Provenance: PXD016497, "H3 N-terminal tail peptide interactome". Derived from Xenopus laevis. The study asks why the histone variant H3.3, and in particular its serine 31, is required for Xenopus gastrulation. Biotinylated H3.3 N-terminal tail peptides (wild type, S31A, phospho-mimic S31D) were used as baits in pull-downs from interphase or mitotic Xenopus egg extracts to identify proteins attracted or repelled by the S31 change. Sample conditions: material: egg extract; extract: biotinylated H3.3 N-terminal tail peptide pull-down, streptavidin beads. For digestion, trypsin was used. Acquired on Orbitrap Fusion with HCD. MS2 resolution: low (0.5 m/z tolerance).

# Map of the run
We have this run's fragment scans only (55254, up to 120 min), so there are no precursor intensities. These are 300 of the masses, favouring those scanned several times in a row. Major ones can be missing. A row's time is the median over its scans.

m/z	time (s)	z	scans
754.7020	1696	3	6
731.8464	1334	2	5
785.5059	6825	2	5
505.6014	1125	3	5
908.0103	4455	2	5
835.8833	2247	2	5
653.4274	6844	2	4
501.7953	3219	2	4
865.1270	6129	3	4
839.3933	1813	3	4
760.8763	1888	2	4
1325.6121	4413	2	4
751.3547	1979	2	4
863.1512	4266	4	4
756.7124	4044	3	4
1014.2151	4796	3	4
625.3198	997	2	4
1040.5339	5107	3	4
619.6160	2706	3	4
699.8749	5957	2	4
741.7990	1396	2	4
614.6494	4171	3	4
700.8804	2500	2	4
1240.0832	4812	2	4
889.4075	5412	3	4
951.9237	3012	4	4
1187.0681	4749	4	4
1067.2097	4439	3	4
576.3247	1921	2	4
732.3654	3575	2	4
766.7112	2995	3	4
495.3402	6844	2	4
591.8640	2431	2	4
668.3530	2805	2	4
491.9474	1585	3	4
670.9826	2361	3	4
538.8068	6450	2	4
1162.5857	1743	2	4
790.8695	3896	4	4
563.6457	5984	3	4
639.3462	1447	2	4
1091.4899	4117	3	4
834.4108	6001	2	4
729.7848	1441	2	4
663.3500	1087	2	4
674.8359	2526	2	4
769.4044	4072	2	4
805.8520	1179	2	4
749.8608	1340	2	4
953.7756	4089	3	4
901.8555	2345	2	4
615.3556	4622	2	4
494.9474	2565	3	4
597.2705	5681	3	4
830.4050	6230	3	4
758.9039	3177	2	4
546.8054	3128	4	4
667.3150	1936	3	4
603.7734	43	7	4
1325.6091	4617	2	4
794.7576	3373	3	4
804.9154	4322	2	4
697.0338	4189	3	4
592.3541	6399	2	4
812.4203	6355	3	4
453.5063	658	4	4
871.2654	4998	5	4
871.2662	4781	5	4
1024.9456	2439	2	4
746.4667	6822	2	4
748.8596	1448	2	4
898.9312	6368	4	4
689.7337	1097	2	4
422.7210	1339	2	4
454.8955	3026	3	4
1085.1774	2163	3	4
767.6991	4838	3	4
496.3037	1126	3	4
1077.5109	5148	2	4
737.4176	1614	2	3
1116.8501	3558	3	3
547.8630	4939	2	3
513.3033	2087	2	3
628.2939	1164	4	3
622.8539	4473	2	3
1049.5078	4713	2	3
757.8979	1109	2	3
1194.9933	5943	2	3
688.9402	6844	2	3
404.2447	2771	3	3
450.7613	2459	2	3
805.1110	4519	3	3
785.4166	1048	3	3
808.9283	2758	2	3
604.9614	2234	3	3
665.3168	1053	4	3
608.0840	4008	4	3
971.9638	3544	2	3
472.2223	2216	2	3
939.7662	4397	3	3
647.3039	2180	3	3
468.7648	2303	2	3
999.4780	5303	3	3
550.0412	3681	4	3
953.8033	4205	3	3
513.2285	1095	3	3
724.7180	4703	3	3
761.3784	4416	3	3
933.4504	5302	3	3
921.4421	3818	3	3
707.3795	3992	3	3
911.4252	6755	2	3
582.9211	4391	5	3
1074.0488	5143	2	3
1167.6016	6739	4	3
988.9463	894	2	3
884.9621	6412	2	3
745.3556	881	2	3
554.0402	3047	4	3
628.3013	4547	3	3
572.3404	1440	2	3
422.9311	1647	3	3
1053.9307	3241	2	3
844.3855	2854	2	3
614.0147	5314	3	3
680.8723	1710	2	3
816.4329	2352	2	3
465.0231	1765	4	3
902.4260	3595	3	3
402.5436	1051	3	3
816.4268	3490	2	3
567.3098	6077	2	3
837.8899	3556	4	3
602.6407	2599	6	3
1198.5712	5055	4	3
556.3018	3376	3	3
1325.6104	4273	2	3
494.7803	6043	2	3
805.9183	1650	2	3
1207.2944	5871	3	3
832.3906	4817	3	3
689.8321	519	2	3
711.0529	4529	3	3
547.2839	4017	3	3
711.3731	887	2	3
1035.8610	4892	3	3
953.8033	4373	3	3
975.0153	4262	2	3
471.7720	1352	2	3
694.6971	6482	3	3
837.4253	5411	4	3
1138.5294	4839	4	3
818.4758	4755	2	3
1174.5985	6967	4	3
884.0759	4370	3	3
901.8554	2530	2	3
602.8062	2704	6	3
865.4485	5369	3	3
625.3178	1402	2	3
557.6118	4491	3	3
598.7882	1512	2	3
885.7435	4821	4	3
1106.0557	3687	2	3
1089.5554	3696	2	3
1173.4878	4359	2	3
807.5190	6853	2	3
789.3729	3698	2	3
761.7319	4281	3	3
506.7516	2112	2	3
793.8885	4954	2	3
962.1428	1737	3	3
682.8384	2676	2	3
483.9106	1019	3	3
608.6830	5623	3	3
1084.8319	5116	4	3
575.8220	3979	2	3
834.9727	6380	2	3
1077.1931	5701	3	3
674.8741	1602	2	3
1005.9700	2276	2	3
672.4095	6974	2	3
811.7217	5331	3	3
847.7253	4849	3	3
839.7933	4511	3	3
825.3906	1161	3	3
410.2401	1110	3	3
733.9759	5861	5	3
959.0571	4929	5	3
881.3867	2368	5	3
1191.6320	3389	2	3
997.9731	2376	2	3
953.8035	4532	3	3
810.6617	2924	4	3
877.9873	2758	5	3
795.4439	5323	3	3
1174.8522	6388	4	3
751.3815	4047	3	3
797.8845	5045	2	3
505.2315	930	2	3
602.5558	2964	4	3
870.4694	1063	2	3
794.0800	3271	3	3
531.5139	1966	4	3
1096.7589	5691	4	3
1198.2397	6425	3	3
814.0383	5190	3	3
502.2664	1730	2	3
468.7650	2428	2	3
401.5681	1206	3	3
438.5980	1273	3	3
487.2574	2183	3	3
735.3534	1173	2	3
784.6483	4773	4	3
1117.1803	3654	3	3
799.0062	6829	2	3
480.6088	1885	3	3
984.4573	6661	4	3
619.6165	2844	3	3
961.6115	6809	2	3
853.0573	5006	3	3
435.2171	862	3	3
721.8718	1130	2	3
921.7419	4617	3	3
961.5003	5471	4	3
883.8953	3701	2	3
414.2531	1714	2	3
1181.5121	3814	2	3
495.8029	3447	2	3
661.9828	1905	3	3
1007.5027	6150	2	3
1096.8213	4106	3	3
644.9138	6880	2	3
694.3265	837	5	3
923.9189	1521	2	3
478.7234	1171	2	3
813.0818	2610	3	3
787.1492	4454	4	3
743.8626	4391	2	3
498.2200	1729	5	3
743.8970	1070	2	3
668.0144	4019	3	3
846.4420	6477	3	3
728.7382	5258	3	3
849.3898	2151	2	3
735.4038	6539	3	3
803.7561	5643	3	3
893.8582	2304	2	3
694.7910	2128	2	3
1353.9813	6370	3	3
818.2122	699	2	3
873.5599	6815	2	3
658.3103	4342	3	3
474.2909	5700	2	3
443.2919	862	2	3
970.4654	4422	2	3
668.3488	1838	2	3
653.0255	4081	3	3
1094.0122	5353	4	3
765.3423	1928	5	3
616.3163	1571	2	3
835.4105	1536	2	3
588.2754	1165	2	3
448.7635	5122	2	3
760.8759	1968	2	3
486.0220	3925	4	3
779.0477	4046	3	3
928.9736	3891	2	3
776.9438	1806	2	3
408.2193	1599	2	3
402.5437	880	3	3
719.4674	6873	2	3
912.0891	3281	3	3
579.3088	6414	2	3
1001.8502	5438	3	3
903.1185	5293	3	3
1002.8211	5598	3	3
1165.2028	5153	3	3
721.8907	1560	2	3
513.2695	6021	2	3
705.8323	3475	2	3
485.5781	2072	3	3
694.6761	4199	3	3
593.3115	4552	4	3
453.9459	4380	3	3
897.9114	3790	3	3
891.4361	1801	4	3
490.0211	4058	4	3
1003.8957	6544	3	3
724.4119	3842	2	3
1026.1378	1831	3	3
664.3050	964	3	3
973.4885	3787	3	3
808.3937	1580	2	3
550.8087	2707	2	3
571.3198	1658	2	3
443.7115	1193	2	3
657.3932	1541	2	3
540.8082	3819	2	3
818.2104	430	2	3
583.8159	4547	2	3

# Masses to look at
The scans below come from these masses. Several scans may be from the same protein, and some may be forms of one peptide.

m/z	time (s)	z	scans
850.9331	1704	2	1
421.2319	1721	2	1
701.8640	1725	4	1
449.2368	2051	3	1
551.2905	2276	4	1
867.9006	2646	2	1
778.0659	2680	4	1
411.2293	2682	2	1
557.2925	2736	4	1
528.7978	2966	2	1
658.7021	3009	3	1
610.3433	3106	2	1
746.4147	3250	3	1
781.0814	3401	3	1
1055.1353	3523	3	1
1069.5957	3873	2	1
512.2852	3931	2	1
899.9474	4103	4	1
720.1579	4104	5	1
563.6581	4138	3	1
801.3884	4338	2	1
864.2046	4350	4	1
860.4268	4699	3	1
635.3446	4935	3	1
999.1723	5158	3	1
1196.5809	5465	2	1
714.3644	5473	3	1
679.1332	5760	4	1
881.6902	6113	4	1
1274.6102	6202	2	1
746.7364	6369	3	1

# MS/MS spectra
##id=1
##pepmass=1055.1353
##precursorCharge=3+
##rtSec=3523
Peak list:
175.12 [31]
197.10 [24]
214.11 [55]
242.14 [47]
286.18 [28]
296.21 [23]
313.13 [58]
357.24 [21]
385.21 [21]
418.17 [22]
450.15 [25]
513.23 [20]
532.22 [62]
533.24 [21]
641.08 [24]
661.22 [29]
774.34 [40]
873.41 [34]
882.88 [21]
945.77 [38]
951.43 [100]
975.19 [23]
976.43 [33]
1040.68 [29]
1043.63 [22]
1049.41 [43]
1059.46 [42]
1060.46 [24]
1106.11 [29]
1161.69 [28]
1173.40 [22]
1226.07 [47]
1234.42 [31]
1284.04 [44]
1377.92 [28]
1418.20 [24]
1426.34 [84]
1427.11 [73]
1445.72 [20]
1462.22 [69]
Best candidate: QLAPGM(ox)VQQMQSVCS(-h2o)DCNGEGEVINEKDR - unlikely; alternatively QLAPGMVQQM(ox)QSVCSD(-h2o)CNGEGEVINEKDR - unlikely
The site of the modification is ambiguous.
Fragment assignments for the first candidate: 1426.34 [y26++], 313.13 [b3], 214.11 [a2], 1226.07 [y22++], 242.14 [b2], 1049.41 [parent-H2O+++], 1059.46 [y9], 774.34 [y6], 873.41 [y7], 175.12 [y1], 661.22 [y5], 1161.69 [y21++], 1377.92 [y25++], 450.15 [b5-NH3], 1060.46 [y9 M+1], 418.17 [y3], 357.24 [b7++]

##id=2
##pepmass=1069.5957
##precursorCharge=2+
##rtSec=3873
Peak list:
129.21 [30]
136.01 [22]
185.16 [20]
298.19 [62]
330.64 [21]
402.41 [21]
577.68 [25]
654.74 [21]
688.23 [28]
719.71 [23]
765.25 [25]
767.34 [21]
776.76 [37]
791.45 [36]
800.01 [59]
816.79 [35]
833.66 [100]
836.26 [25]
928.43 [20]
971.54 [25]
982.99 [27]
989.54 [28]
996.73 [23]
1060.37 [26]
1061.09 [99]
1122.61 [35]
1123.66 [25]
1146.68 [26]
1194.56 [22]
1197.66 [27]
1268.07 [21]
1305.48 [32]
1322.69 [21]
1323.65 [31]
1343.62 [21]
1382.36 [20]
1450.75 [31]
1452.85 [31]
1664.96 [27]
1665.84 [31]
Best candidate: ALIIEPSRELAEQTLNNVK - confident
Fragment assignments: 298.19 [b3], 800.01 [y14++], 1122.61 [b10], 1665.84 [b15 M+1], 1450.75 [b13], 129.21 [y1-H2O], 688.23 [y6], 1664.96 [b15], 1060.37 [parent-H2O++], 1123.66 [b10 M+1], 996.73 [b18++], 1322.69 [b12], 185.16 [b2], 928.43 [y8-NH3]

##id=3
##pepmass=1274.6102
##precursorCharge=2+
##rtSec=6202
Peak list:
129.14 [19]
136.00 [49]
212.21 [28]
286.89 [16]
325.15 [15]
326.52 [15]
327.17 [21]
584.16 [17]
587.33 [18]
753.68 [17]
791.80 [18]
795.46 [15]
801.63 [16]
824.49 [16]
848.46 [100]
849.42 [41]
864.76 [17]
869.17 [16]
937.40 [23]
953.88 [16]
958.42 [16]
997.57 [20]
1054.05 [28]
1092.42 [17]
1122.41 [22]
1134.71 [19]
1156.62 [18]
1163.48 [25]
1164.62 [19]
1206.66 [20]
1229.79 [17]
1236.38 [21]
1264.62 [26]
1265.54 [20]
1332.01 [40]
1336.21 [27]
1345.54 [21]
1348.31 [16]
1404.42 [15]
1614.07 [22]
Best candidate: YYVSAPNIFDITAEDPSENFVR selected as M+1 - probable
Fragment assignments: 848.46 [y7], 849.42 [y7 M+1], 1264.62 [y11], 1163.48 [y10], 327.17 [b2], 1265.54 [y11 M+1], 1164.62 [y10 M+1], 584.16 [b5], 1092.42 [y9], 795.46 [b7]

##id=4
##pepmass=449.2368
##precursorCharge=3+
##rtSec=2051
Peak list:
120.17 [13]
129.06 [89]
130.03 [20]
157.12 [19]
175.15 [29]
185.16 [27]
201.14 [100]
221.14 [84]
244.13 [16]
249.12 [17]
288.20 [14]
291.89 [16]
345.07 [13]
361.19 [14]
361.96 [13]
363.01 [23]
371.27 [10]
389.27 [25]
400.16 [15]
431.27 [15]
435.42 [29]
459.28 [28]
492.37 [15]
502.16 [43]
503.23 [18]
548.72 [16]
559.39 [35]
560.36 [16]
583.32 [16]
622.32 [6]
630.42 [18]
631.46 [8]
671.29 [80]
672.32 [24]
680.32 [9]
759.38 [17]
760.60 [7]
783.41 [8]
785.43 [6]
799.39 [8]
Best candidate: DLDDQEKLTLR - confident
Fragment assignments: 201.14 [a2], 502.16 [y4 or y8++], 559.39 [y9++], 175.15 [y1], 435.42 [y7-H2O++], 459.28 [b4], 389.27 [y3], 157.12 [y1-H2O], 630.42 [y5], 759.38 [y6], 288.20 [y2], 371.27 [y3-H2O or y6-H2O++], 631.46 [y5 M+1]

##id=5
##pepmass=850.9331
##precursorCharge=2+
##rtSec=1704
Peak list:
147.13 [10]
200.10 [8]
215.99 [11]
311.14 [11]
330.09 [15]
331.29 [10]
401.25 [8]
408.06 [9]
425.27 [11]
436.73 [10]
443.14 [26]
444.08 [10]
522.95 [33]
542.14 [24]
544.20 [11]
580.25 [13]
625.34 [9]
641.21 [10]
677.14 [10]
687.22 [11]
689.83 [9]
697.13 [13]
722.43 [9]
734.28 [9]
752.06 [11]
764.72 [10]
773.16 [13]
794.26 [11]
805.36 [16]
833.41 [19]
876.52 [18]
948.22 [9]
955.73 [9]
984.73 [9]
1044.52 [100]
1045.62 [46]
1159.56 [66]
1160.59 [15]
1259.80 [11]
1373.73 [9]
Best candidate: (ac)-ASQNVDPAAASSVASRK - confident
Fragment assignments: 1044.52 [y11], 1159.56 [y12], 1045.62 [y11 M+1], 522.95 [y11++], 443.14 [b4], 542.14 [b5], 876.52 [y9], 805.36 [y8], 1160.59 [y12 M+1], 580.25 [y12++], 311.14 [b3-H2O], 425.27 [b4-H2O], 147.13 [y1], 444.08 [b4 M+1], 734.28 [y7]

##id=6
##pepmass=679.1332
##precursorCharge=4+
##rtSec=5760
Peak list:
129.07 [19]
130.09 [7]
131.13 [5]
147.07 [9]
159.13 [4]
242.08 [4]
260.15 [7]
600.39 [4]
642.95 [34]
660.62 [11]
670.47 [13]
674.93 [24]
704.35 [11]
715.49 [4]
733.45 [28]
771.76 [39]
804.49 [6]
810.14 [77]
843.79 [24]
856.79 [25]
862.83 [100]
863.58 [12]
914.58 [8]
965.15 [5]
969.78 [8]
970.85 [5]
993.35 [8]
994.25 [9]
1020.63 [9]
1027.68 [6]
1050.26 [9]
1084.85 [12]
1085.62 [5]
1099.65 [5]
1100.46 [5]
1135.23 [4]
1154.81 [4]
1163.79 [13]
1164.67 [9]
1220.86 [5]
Best candidate: GAGTDDSTLIRIIVTRSEIDLVQIK - probable
Fragment assignments: 862.83 [y23+++], 810.14 [y21+++], 771.76 [y20+++], 733.45 [y19+++], 856.79 [b24+++ or y23-H2O+++], 843.79 [y22+++], 674.93 [parent-H2O++++], 129.07 [b2], 670.47 [y17+++], 1163.79 [b22++], 704.35 [y18+++], 147.07 [y1], 260.15 [y2], 1027.68 [y9-NH3], 1099.65 [y19++], 1154.81 [b22-H2O++], 242.08 [y2-H2O], 715.49 [y6], 600.39 [y5]

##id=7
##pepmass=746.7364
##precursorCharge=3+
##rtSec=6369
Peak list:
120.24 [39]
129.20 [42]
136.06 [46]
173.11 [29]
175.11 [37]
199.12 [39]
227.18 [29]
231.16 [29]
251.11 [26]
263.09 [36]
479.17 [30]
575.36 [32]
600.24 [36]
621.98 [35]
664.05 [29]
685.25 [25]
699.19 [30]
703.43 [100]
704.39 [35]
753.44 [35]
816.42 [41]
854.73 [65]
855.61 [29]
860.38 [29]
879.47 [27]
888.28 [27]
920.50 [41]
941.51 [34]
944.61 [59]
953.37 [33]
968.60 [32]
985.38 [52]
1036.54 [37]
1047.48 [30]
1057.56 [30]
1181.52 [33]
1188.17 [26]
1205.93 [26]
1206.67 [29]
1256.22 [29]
Best candidate: GVFPEPDKDPVIQIANMVLR - probable
Fragment assignments: 703.43 [y6], 854.73 [y15++], 944.61 [y8], 985.38 [b9], 129.20 [a2], 816.42 [y7], 175.11 [y1], 704.39 [y6 M+1], 1181.52 [b11], 1057.56 [y9], 685.25 [y12++ or y6-H2O]

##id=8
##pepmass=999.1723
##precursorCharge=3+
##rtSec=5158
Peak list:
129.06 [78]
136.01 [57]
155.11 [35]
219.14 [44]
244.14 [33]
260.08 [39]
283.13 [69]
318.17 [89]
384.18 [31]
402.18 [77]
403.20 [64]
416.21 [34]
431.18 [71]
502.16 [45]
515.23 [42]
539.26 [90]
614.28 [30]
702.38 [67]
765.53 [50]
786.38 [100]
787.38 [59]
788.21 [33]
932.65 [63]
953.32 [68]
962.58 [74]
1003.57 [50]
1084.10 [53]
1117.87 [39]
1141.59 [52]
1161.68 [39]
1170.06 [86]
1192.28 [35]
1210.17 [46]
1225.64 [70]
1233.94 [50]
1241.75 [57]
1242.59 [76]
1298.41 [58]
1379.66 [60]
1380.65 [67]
Best candidate: GPYLVQGDGSVPFWIHTGNAIPSADQIR - probable
Fragment assignments: 786.38 [y7], 318.17 [b3], 1170.06 [y22++], 1242.59 [y12], 431.18 [b4], 1379.66 [y13], 787.38 [y7 M+1], 136.01 [imm(Y)], 1141.59 [y11], 1233.94 [y23++], 155.11 [b2], 416.21 [y3]

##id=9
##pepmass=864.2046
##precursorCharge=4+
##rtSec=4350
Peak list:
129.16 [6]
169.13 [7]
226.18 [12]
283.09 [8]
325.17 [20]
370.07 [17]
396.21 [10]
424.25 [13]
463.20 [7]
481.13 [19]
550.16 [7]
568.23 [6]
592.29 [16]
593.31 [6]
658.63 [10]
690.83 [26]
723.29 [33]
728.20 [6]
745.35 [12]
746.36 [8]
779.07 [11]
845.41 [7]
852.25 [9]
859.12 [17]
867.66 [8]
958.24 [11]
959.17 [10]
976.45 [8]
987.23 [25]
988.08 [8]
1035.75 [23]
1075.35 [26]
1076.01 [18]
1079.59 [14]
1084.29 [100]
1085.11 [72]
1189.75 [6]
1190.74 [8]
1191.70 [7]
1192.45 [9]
Best candidate: (pyro)-QSGPQSQPAPLNVPPPAAPVLGTINDENRRPPR - probable
Fragment assignments: 1084.29 [y20++], 723.29 [y20+++], 1075.35 [y20-H2O++], 690.83 [y19+++], 987.23 [y18++], 1035.75 [y19++], 325.17 [a4], 481.13 [b5], 658.63 [y18+++], 852.25 [b18-H2O++], 867.66 [y15++], 1190.74 [y22++], 550.16 [b6-H2O], 463.20 [b5-H2O], 568.23 [b6]

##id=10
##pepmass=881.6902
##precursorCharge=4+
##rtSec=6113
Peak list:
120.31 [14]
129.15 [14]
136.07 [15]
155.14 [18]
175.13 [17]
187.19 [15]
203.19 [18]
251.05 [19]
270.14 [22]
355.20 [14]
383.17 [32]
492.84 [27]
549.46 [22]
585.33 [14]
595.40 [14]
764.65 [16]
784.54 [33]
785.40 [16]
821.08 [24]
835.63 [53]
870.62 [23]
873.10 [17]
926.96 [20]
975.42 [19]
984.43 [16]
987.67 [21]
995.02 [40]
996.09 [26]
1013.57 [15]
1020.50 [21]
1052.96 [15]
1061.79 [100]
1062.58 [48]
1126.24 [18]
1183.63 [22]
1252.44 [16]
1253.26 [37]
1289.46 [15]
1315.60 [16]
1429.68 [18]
Best candidate: ITFSGEADQAPGVEPGDIVLVLQEQDHEVFQR - probable
Fragment assignments: 1061.79 [y18++], 835.63 [y22+++], 784.54 [y20+++], 821.08 [y13++], 870.62 [y14++], 549.46 [y4], 1020.50 [b10], 926.96 [y15++], 1126.24 [y19++], 175.13 [y1], 984.43 [y16++], 1252.44 [y22++], 764.65 [y12++], 1315.60 [y10], 187.19 [a2], 120.31 [imm(F)]

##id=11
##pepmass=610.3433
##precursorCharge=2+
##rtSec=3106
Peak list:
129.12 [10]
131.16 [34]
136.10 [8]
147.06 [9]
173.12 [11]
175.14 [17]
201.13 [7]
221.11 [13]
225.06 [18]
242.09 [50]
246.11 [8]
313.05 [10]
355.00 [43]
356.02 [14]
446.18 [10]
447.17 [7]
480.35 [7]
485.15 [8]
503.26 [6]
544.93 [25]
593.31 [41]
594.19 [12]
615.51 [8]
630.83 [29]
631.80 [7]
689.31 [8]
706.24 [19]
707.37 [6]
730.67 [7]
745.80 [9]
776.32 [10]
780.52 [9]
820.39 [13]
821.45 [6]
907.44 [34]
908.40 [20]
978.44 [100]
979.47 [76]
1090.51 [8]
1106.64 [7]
Best candidate: LQASNIFTVAR - confident
Fragment assignments: 978.44 [y9], 979.47 [y9 M+1], 242.09 [b2], 593.31 [y5], 907.44 [y8], 544.93 [y10-H2O++], 908.40 [y8 M+1], 706.24 [y6], 225.06 [b2-NH3], 175.14 [y1], 820.39 [y7], 594.19 [y5 M+1], 446.18 [y4], 313.05 [b3], 689.31 [y6-NH3], 246.11 [y2], 1106.64 [y10], 821.45 [y7 M+1], 707.37 [y6 M+1]

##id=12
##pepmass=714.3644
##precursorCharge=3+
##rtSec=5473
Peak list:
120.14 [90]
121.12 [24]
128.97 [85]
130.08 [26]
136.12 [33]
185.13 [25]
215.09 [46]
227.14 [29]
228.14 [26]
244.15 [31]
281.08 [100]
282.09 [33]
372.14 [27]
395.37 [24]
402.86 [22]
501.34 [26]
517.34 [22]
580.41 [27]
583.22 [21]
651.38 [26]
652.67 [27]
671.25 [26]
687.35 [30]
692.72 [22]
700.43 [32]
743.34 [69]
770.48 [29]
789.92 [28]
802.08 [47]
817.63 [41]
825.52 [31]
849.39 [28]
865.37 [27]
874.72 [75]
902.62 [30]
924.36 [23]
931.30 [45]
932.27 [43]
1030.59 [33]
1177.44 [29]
Best candidate: VDASKSVDEVFTKVQNIFD - confident
Fragment assignments: 281.08 [y2], 120.14 [imm(F)], 874.72 [b16++], 215.09 [b2], 931.30 [b17++ or b9], 817.63 [b15++], 1030.59 [b10], 687.35 [b7], 1177.44 [b11], 865.37 [b16-H2O++], 580.41 [b11-H2O++], 501.34 [b5]

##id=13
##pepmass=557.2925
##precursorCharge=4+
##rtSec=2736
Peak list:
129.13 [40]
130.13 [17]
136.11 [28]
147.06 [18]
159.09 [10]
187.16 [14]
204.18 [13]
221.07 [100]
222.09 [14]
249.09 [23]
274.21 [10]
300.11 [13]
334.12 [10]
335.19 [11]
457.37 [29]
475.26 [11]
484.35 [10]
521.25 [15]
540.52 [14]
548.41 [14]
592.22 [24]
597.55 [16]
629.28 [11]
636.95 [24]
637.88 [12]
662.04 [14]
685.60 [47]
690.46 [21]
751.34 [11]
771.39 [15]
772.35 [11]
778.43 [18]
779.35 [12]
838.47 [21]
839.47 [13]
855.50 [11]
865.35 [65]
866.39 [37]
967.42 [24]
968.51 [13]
Best candidate: KKPDSQYGELIESYIRDGK - confident
Fragment assignments: 129.13 [b2++ or y1-H2O], 136.11 [imm(Y)], 967.42 [y8], 636.95 [b16+++], 690.46 [y12++], 838.47 [y7], 147.06 [y1], 597.55 [y10++], 662.04 [y11++], 187.16 [y2-NH3], 968.51 [y8 M+1], 204.18 [y2], 839.47 [y7 M+1], 751.34 [y6], 475.26 [y4], 484.35 [y8++]

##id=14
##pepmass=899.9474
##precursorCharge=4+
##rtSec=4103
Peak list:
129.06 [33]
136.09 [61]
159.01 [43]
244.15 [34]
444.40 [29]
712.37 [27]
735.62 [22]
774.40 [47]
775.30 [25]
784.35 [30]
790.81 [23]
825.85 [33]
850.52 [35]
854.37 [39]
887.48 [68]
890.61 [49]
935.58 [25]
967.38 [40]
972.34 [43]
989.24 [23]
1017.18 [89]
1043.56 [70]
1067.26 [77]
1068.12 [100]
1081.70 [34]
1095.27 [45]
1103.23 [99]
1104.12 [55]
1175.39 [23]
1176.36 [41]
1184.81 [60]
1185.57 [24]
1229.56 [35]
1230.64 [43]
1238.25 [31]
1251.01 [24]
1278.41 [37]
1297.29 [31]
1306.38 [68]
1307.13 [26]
Best candidate: KVTSTEQIVGWYATGNDITEHSVLIHEYYSR - probable
Fragment assignments: 1103.23 [y19++], 1017.18 [y17++], 1067.26 [y18++], 1043.56 [b10], 1306.38 [y22++], 887.48 [b8], 136.09 [imm(Y)], 1184.81 [y20++], 774.40 [b7], 159.01 [imm(W)], 967.38 [y7], 854.37 [y6], 1229.56 [b11], 444.40 [b8++], 712.37 [y18+++], 775.30 [b7 M+1], 735.62 [y19+++]

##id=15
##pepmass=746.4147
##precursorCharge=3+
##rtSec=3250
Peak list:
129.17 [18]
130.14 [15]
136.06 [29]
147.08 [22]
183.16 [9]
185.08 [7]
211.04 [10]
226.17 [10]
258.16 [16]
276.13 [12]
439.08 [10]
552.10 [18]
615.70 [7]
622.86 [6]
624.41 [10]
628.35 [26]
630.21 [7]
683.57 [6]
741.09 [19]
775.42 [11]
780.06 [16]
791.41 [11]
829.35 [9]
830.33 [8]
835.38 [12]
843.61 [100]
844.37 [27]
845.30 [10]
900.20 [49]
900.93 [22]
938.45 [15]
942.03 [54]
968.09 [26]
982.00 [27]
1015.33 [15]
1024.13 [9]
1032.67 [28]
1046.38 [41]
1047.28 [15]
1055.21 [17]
Best candidate: RIQTYLQSTRPIIDLYEK - probable
Fragment assignments: 843.61 [b14++], 900.20 [b15++], 1046.38 [b17++], 136.06 [imm(Y)], 982.00 [b16++], 147.08 [y1], 552.10 [y4], 276.13 [y2], 775.42 [b6], 439.08 [y3], 624.41 [y10++ or b10++]

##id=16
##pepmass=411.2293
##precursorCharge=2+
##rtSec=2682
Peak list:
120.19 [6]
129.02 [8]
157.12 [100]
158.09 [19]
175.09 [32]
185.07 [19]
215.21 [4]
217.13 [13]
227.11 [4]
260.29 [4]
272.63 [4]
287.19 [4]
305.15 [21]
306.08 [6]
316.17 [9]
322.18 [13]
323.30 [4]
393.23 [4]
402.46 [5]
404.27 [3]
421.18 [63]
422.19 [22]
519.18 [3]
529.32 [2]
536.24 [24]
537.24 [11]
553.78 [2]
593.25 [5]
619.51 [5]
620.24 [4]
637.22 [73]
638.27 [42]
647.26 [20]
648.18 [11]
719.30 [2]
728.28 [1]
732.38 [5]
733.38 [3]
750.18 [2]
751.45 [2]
Best candidate: ALTDVFR - confident
Fragment assignments: 157.12 [a2], 637.22 [y5], 421.18 [y3], 175.09 [y1], 536.24 [y4], 422.19 [y3 M+1], 305.15 [y2-NH3], 647.26 [b6], 185.07 [b2], 322.18 [y2], 648.18 [b6 M+1], 537.24 [y4 M+1], 732.38 [y6-H2O], 620.24 [y5-NH3], 404.27 [y3-NH3], 519.18 [y4-NH3]

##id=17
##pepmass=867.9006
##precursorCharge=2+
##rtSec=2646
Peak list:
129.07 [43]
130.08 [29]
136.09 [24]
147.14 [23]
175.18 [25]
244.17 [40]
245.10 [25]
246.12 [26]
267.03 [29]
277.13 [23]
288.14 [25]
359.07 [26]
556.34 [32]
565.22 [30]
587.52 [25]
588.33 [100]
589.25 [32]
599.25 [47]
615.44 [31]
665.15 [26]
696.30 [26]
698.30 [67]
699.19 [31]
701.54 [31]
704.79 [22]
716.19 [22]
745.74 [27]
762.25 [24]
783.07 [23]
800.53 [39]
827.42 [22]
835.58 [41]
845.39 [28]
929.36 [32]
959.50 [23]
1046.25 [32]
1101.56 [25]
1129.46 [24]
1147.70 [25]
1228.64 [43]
Best candidate: SSHSEAVFNSTVNENL - confident
Fragment assignments: 588.33 [y5], 698.30 [b7], 599.25 [b6], 1228.64 [b12-H2O], 589.25 [y5 M+1], 699.19 [b7 M+1], 845.39 [b8], 246.12 [y2], 175.18 [b2], 1129.46 [b11-H2O], 959.50 [b9], 147.14 [a2], 827.42 [b8-H2O]

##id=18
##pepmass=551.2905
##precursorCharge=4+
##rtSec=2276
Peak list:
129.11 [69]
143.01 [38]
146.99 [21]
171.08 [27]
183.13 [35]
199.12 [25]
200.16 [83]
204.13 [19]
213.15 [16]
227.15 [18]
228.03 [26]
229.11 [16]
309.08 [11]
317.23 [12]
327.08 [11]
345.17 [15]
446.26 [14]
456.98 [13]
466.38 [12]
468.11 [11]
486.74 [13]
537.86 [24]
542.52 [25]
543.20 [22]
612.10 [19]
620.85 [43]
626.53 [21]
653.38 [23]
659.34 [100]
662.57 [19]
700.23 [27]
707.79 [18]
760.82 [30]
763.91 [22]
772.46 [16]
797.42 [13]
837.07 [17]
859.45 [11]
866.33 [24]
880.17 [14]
Best candidate: NLDTSKENLIAHYKEELGK - confident
Fragment assignments: 659.34 [b6], 200.16 [a2], 129.11 [y1-H2O], 620.85 [y16+++], 228.03 [b2], 537.86 [y9++], 866.33 [y7], 146.99 [y1], 204.13 [y2], 707.79 [y12++], 772.46 [y13++], 446.26 [y4], 880.17 [y15++], 317.23 [y3]

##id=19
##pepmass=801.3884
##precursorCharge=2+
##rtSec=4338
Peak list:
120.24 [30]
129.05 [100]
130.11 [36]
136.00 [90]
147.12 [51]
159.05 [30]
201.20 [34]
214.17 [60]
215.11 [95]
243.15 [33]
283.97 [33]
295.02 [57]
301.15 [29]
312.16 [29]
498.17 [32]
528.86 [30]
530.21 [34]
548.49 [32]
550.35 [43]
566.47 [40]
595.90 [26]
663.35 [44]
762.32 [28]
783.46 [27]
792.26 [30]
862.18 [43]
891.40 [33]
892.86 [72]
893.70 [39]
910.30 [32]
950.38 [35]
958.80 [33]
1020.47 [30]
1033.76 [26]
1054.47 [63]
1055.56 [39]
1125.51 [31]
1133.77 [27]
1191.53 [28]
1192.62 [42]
Best candidate: EISFAYEVLSNSDK - confident
Fragment assignments: 129.05 [y1-H2O], 215.11 [a2], 136.00 [imm(Y)], 1054.47 [y9], 147.12 [y1], 663.35 [y6], 550.35 [y5], 1055.56 [y9 M+1], 530.21 [b5-H2O], 891.40 [y8], 243.15 [b2], 1125.51 [y10], 792.26 [parent-H2O++], 120.24 [imm(F)], 312.16 [b3-H2O], 762.32 [y7]

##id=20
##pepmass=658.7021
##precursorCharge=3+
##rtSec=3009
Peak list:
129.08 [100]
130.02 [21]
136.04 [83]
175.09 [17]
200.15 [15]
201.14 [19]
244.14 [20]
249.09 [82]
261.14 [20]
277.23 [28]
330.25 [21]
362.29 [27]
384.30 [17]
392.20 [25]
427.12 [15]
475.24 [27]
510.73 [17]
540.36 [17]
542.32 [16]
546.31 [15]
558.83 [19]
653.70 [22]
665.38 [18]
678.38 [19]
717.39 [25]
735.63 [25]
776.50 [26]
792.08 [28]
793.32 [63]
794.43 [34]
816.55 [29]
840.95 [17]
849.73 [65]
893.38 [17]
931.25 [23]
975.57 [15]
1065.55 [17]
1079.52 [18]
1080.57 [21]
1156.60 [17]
Best candidate: LYDLAKNPDKVLELTNK - confident
Fragment assignments: 129.08 [y1-H2O], 136.04 [imm(Y)], 249.09 [a2], 849.73 [y15++], 816.55 [y7], 792.08 [y14++], 277.23 [b2], 362.29 [y3], 475.24 [y4], 717.39 [y6], 392.20 [b3], 735.63 [y13++], 931.25 [y16++], 244.14 [y2-NH3], 261.14 [y2], 1156.60 [y10]

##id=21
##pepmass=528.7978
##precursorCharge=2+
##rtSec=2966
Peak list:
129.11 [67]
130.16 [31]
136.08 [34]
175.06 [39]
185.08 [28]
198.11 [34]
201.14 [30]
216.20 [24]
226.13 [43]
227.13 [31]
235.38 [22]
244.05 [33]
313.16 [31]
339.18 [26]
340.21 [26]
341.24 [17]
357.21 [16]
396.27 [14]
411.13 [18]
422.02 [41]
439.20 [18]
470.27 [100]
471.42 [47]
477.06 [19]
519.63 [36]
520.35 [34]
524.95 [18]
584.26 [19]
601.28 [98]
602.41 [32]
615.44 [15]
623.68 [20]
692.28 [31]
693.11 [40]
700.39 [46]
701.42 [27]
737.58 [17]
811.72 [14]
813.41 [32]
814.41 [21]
Best candidate: QDLVMPVVR - confident
Fragment assignments: 470.27 [y4], 601.28 [y5], 700.39 [y6], 226.13 [b2-H2O], 175.06 [y1], 519.63 [parent-H2O++], 244.05 [b2], 602.41 [y5 M+1], 813.41 [y7], 701.42 [y6 M+1], 339.18 [b3-H2O], 814.41 [y7 M+1], 584.26 [y5-NH3], 439.20 [b4-NH3], 357.21 [b3]

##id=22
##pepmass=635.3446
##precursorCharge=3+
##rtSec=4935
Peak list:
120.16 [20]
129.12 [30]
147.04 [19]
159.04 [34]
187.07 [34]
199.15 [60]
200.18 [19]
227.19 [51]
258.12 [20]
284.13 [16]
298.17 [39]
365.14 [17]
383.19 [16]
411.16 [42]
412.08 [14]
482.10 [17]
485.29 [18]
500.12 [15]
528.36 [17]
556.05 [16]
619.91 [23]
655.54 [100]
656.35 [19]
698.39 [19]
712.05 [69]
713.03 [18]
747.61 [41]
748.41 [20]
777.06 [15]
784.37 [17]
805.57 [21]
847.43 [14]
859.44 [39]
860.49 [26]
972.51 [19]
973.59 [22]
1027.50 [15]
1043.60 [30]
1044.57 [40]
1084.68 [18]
Best candidate: (pyro)-QLADALAQLSIRDELHK - confident
Fragment assignments: 655.54 [y11++], 712.05 [y12++], 199.15 [y3++], 411.16 [b4], 747.61 [y13++], 298.17 [b6++], 129.12 [y1-H2O], 619.91 [y10++], 147.04 [y1], 482.10 [b5], 284.13 [y2], 556.05 [y9++], 383.19 [a4], 412.08 [b4 M+1]

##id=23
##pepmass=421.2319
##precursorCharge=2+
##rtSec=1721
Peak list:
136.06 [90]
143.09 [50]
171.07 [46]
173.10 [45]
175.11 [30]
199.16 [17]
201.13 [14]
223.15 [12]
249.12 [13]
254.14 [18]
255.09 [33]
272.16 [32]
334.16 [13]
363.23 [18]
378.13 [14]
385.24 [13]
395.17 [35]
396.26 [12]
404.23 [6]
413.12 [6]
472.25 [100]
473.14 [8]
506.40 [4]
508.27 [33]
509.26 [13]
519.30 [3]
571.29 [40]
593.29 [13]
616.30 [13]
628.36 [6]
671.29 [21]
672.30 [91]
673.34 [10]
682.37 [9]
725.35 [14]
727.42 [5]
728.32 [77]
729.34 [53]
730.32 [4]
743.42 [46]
Best candidate: IGYLYGR - confident
Fragment assignments: 136.06 [imm(Y)], 728.32 [y6], 143.09 [a2], 171.07 [b2], 395.17 [y3], 255.09 [y4++], 508.27 [y4], 175.11 [y1], 671.29 [y5], 378.13 [y3-NH3], 509.26 [y4 M+1], 334.16 [b3], 396.26 [y3 M+1]

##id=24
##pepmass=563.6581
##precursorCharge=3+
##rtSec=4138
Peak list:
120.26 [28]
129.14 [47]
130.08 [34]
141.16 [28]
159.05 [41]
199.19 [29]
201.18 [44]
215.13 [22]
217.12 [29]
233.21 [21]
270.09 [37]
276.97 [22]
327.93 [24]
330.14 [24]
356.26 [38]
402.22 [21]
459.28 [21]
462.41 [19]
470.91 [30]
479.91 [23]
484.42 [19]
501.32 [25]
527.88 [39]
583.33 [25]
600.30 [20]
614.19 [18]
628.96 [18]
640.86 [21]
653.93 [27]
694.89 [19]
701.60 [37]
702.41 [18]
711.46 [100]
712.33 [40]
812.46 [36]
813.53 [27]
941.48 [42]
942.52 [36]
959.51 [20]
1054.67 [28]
Best candidate: ASEFSLLETPLVVRK - confident
Fragment assignments: 711.46 [y6], 129.14 [y1-H2O], 941.48 [y8], 159.05 [b2], 712.33 [y6 M+1], 527.88 [y9++], 356.26 [y6++], 270.09 [b3-H2O], 701.60 [y12++], 812.46 [y7], 1054.67 [y9], 501.32 [y4], 402.22 [y3]

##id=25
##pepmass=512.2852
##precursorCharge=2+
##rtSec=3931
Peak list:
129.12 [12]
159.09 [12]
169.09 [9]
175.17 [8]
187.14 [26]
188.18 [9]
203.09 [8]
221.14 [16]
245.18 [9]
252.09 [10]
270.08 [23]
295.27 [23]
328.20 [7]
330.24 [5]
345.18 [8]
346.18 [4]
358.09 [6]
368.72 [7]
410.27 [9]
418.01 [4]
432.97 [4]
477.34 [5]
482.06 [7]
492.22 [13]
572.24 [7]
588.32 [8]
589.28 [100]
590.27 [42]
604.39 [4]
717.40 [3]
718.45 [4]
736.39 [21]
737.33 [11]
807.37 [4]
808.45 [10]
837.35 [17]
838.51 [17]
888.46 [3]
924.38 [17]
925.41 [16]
Best candidate: VSTFPFLGR - confident
Fragment assignments: 589.28 [y5], 590.27 [y5 M+1], 187.14 [b2], 270.08 [b3-H2O], 295.27 [y5++], 736.39 [y6], 924.38 [y8], 837.35 [y7], 492.22 [y4], 159.09 [a2], 737.33 [y6 M+1], 410.27 [y7-H2O++], 169.09 [b2-H2O], 345.18 [y3], 175.17 [y1], 328.20 [y3-NH3], 572.24 [y5-NH3], 368.72 [y6++]

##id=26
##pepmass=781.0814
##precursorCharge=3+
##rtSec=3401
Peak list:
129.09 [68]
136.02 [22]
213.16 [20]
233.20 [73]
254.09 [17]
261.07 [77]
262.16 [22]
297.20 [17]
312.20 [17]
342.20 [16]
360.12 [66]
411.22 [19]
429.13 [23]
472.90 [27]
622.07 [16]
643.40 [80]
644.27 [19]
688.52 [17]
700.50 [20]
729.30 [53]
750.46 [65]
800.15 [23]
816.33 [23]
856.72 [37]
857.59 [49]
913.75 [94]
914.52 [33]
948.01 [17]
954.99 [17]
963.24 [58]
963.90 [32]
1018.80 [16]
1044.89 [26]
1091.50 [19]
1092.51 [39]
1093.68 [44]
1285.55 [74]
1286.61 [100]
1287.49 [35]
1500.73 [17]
Best candidate: GVPYVINVTLPDEKQNYVHR - confident
Fragment assignments: 913.75 [y15++], 643.40 [y10++], 1285.55 [y10], 129.09 [a2], 750.46 [y12++], 963.24 [y16++], 729.30 [y18+++], 856.72 [y14++], 472.90 [y7++], 1044.89 [y17++], 800.15 [y13++], 816.33 [y6], 136.02 [imm(Y)], 411.22 [y3], 254.09 [b3], 688.52 [y5], 312.20 [y2]

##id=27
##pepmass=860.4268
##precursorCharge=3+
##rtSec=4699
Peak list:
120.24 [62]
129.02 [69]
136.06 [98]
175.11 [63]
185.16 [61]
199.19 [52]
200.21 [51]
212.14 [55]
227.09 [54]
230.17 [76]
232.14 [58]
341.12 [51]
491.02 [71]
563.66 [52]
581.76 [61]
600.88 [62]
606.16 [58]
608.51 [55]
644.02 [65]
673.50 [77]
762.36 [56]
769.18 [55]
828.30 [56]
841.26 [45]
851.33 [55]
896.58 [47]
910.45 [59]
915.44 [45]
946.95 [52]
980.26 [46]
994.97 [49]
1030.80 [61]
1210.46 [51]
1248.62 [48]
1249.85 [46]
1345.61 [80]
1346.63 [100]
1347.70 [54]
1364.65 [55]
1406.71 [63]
Best candidate: QMFLATWKDIPNENEAQFQIR - probable
Fragment assignments: 1345.61 [y11], 673.50 [y11++], 175.11 [y1], 120.24 [imm(F)], 1030.80 [y17++], 232.14 [a2], 762.36 [y6], 851.33 [y14++], 994.97 [y16++], 1248.62 [y10]

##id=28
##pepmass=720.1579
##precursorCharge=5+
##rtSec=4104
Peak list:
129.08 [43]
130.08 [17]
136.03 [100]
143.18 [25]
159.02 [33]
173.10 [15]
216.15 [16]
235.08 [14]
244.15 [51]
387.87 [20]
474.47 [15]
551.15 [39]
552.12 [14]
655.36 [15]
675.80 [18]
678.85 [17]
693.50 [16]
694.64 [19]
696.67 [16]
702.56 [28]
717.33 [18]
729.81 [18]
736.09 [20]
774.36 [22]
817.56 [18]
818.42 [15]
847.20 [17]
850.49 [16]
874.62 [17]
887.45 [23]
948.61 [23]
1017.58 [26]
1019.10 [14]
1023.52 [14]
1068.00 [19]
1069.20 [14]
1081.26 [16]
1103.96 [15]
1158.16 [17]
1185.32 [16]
Best candidate: KVTSTEQIVGWYATGNDITEHSVLIHEYYSR - possible
Fragment assignments: 136.03 [imm(Y)], 244.15 [y2-H2O], 159.02 [imm(W)], 702.56 [y11++], 887.45 [b8], 774.36 [b7], 387.87 [b7++], 1068.00 [y18++], 717.33 [y5], 817.56 [y13++]

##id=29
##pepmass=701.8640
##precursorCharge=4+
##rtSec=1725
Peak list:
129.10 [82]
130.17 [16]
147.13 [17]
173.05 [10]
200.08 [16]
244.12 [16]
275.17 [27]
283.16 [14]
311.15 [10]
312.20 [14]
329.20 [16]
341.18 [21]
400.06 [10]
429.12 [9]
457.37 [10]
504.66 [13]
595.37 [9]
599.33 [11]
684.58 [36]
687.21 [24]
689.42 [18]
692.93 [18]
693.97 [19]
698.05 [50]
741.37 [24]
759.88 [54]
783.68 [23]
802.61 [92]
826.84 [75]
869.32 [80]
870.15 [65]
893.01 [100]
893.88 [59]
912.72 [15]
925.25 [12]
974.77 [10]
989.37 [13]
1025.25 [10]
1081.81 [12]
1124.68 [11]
Best candidate: no reliable match

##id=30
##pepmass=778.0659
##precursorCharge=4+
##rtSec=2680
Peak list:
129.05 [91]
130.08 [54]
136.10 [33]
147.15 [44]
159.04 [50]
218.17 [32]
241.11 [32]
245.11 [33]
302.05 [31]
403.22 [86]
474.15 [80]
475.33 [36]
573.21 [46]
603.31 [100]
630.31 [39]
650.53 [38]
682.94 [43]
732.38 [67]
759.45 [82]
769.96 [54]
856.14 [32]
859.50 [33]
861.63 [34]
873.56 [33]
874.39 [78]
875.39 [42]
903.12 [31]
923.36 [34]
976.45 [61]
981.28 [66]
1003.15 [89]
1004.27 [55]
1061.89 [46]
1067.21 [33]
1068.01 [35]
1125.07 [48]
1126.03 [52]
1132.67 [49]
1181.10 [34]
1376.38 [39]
Best candidate: DRWDGEDEEEDVKDNWDDEEEAGGAAK - confident
Fragment assignments: 603.31 [y7], 403.22 [y5], 759.45 [b6], 474.15 [y6], 874.39 [b7], 732.38 [y8], 976.45 [y10], 159.04 [imm(W)], 1125.07 [b18++], 573.21 [b4], 147.15 [y1], 875.39 [b7 M+1], 630.31 [b5], 1376.38 [b11], 218.17 [y2], 903.12 [b22+++]

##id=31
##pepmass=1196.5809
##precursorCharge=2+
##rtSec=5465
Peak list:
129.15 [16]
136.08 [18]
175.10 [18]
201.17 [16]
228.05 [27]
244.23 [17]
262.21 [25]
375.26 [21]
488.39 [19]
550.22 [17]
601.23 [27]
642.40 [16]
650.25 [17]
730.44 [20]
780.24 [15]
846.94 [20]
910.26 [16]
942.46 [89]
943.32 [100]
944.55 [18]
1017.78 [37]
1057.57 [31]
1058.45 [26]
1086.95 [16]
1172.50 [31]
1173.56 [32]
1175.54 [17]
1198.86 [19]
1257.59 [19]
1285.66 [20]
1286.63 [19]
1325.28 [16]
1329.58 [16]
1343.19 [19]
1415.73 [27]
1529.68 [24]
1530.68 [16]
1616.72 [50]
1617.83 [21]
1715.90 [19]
Best candidate: VQTDSFVSNELDDPDELILSR - confident
Fragment assignments: 942.46 [y8], 1057.57 [y9], 1172.50 [y10], 601.23 [y5], 228.05 [b2], 1058.45 [y9 M+1], 262.21 [y2], 1529.68 [b14-H2O], 375.26 [y3], 1285.66 [y11], 730.44 [y6], 1286.63 [y11 M+1], 488.39 [y4], 175.10 [y1], 650.25 [a6], 244.23 [y2-H2O]

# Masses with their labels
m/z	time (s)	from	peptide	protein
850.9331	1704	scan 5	(ac)-ASQNVDPAAASSVASRK	ube2c
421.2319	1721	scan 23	IGYLYGR	nploc4.S
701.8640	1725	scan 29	no label	-
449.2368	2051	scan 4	DLDDQEKLTLR	pold1.L
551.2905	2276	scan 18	NLDTSKENLIAHYKEELGK	tax1bp1.S
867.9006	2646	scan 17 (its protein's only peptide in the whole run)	SSHSEAVFNSTVNENL	prc1.2.S (rests on one peptide)
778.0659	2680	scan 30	DRWDGEDEEEDVKDNWDDEEEAGGAAK	eif3j.L
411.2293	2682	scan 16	ALTDVFR	EF-hand domain-containing protein (A0A974BUG2)
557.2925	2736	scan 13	KKPDSQYGELIESYIRDGK	cmpk1
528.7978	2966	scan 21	QDLVMPVVR	pold1.L
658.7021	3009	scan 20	LYDLAKNPDKVLELTNK	nup93
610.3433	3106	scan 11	LQASNIFTVAR	ap1b1.L
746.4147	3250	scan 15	RIQTYLQSTRPIIDLYEK	cmpk1
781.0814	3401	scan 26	GVPYVINVTLPDEKQNYVHR	ddx1
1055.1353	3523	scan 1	QLAPGM(ox)VQQMQSVCS(-h2o)DCNGEGEVINEKDR (only a guess)	dnaja2.L, if the peptide is right
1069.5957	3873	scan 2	ALIIEPSRELAEQTLNNVK	ddx1
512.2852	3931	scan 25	VSTFPFLGR	pold1.L
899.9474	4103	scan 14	KVTSTEQIVGWYATGNDITEHSVLIHEYYSR	EIF3F
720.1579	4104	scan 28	KVTSTEQIVGWYATGNDITEHSVLIHEYYSR (uncertain)	EIF3F, if the peptide is right
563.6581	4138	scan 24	ASEFSLLETPLVVRK	ahctf1
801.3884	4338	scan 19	EISFAYEVLSNSDK	dnaja2.L
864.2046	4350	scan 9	(pyro)-QSGPQSQPAPLNVPPPAAPVLGTINDENRRPPR	lsm14b-a
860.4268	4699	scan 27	QMFLATWKDIPNENEAQFQIR	ap1b1.L
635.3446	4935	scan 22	(pyro)-QLADALAQLSIRDELHK	tax1bp1.S
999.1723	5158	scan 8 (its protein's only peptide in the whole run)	GPYLVQGDGSVPFWIHTGNAIPSADQIR	lman1.L (rests on one peptide)
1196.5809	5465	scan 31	VQTDSFVSNELDDPDELILSR	eif2b4.L
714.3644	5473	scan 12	VDASKSVDEVFTKVQNIFD	cmpk1
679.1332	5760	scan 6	GAGTDDSTLIRIIVTRSEIDLVQIK	anxa7.L
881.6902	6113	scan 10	ITFSGEADQAPGVEPGDIVLVLQEQDHEVFQR	dnaja2.L
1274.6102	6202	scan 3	YYVSAPNIFDITAEDPSENFVR selected as M+1	hat1.S
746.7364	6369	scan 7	GVFPEPDKDPVIQIANMVLR	pold1.L

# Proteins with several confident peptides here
- Scans 2 and 26: 2 peptides of ATP-dependent RNA helicase DDX1 (ddx1, A2VD92). These scans cover residues 289-307 and 583-602 of its 740 residues.
- Scans 4, 7, 21 and 25: 4 peptides of DNA polymerase (pold1.L, Q642R8). These scans cover residues 329-348, 420-428, 571-579 and 1093-1103 of its 1109 residues.
- Scans 10 and 19: 2 peptides of DnaJ homolog subfamily A member 2 (dnaja2.L, Q7ZWL4). These scans cover residues 49-62 and 231-262 of its 411 residues. Scan 1 may belong here too.
- Scans 11 and 27: 2 peptides of AP complex subunit beta (ap1b1.L, A0A1L8I0E8). These scans cover residues 844-864 and 877-887 of its 946 residues.
- Scans 12, 13 and 15: 3 peptides of UMP-CMP kinase (cmpk1, Q7ZX23). These scans cover residues 43-61, 151-168 and 175-193 of its 193 residues.
- Scans 18 and 22: 2 peptides of Tax1 binding protein 1 S homeolog isoform X1 (tax1bp1.S, A0A8J1L236). These scans cover residues 311-329 and 409-425 of its 840 residues.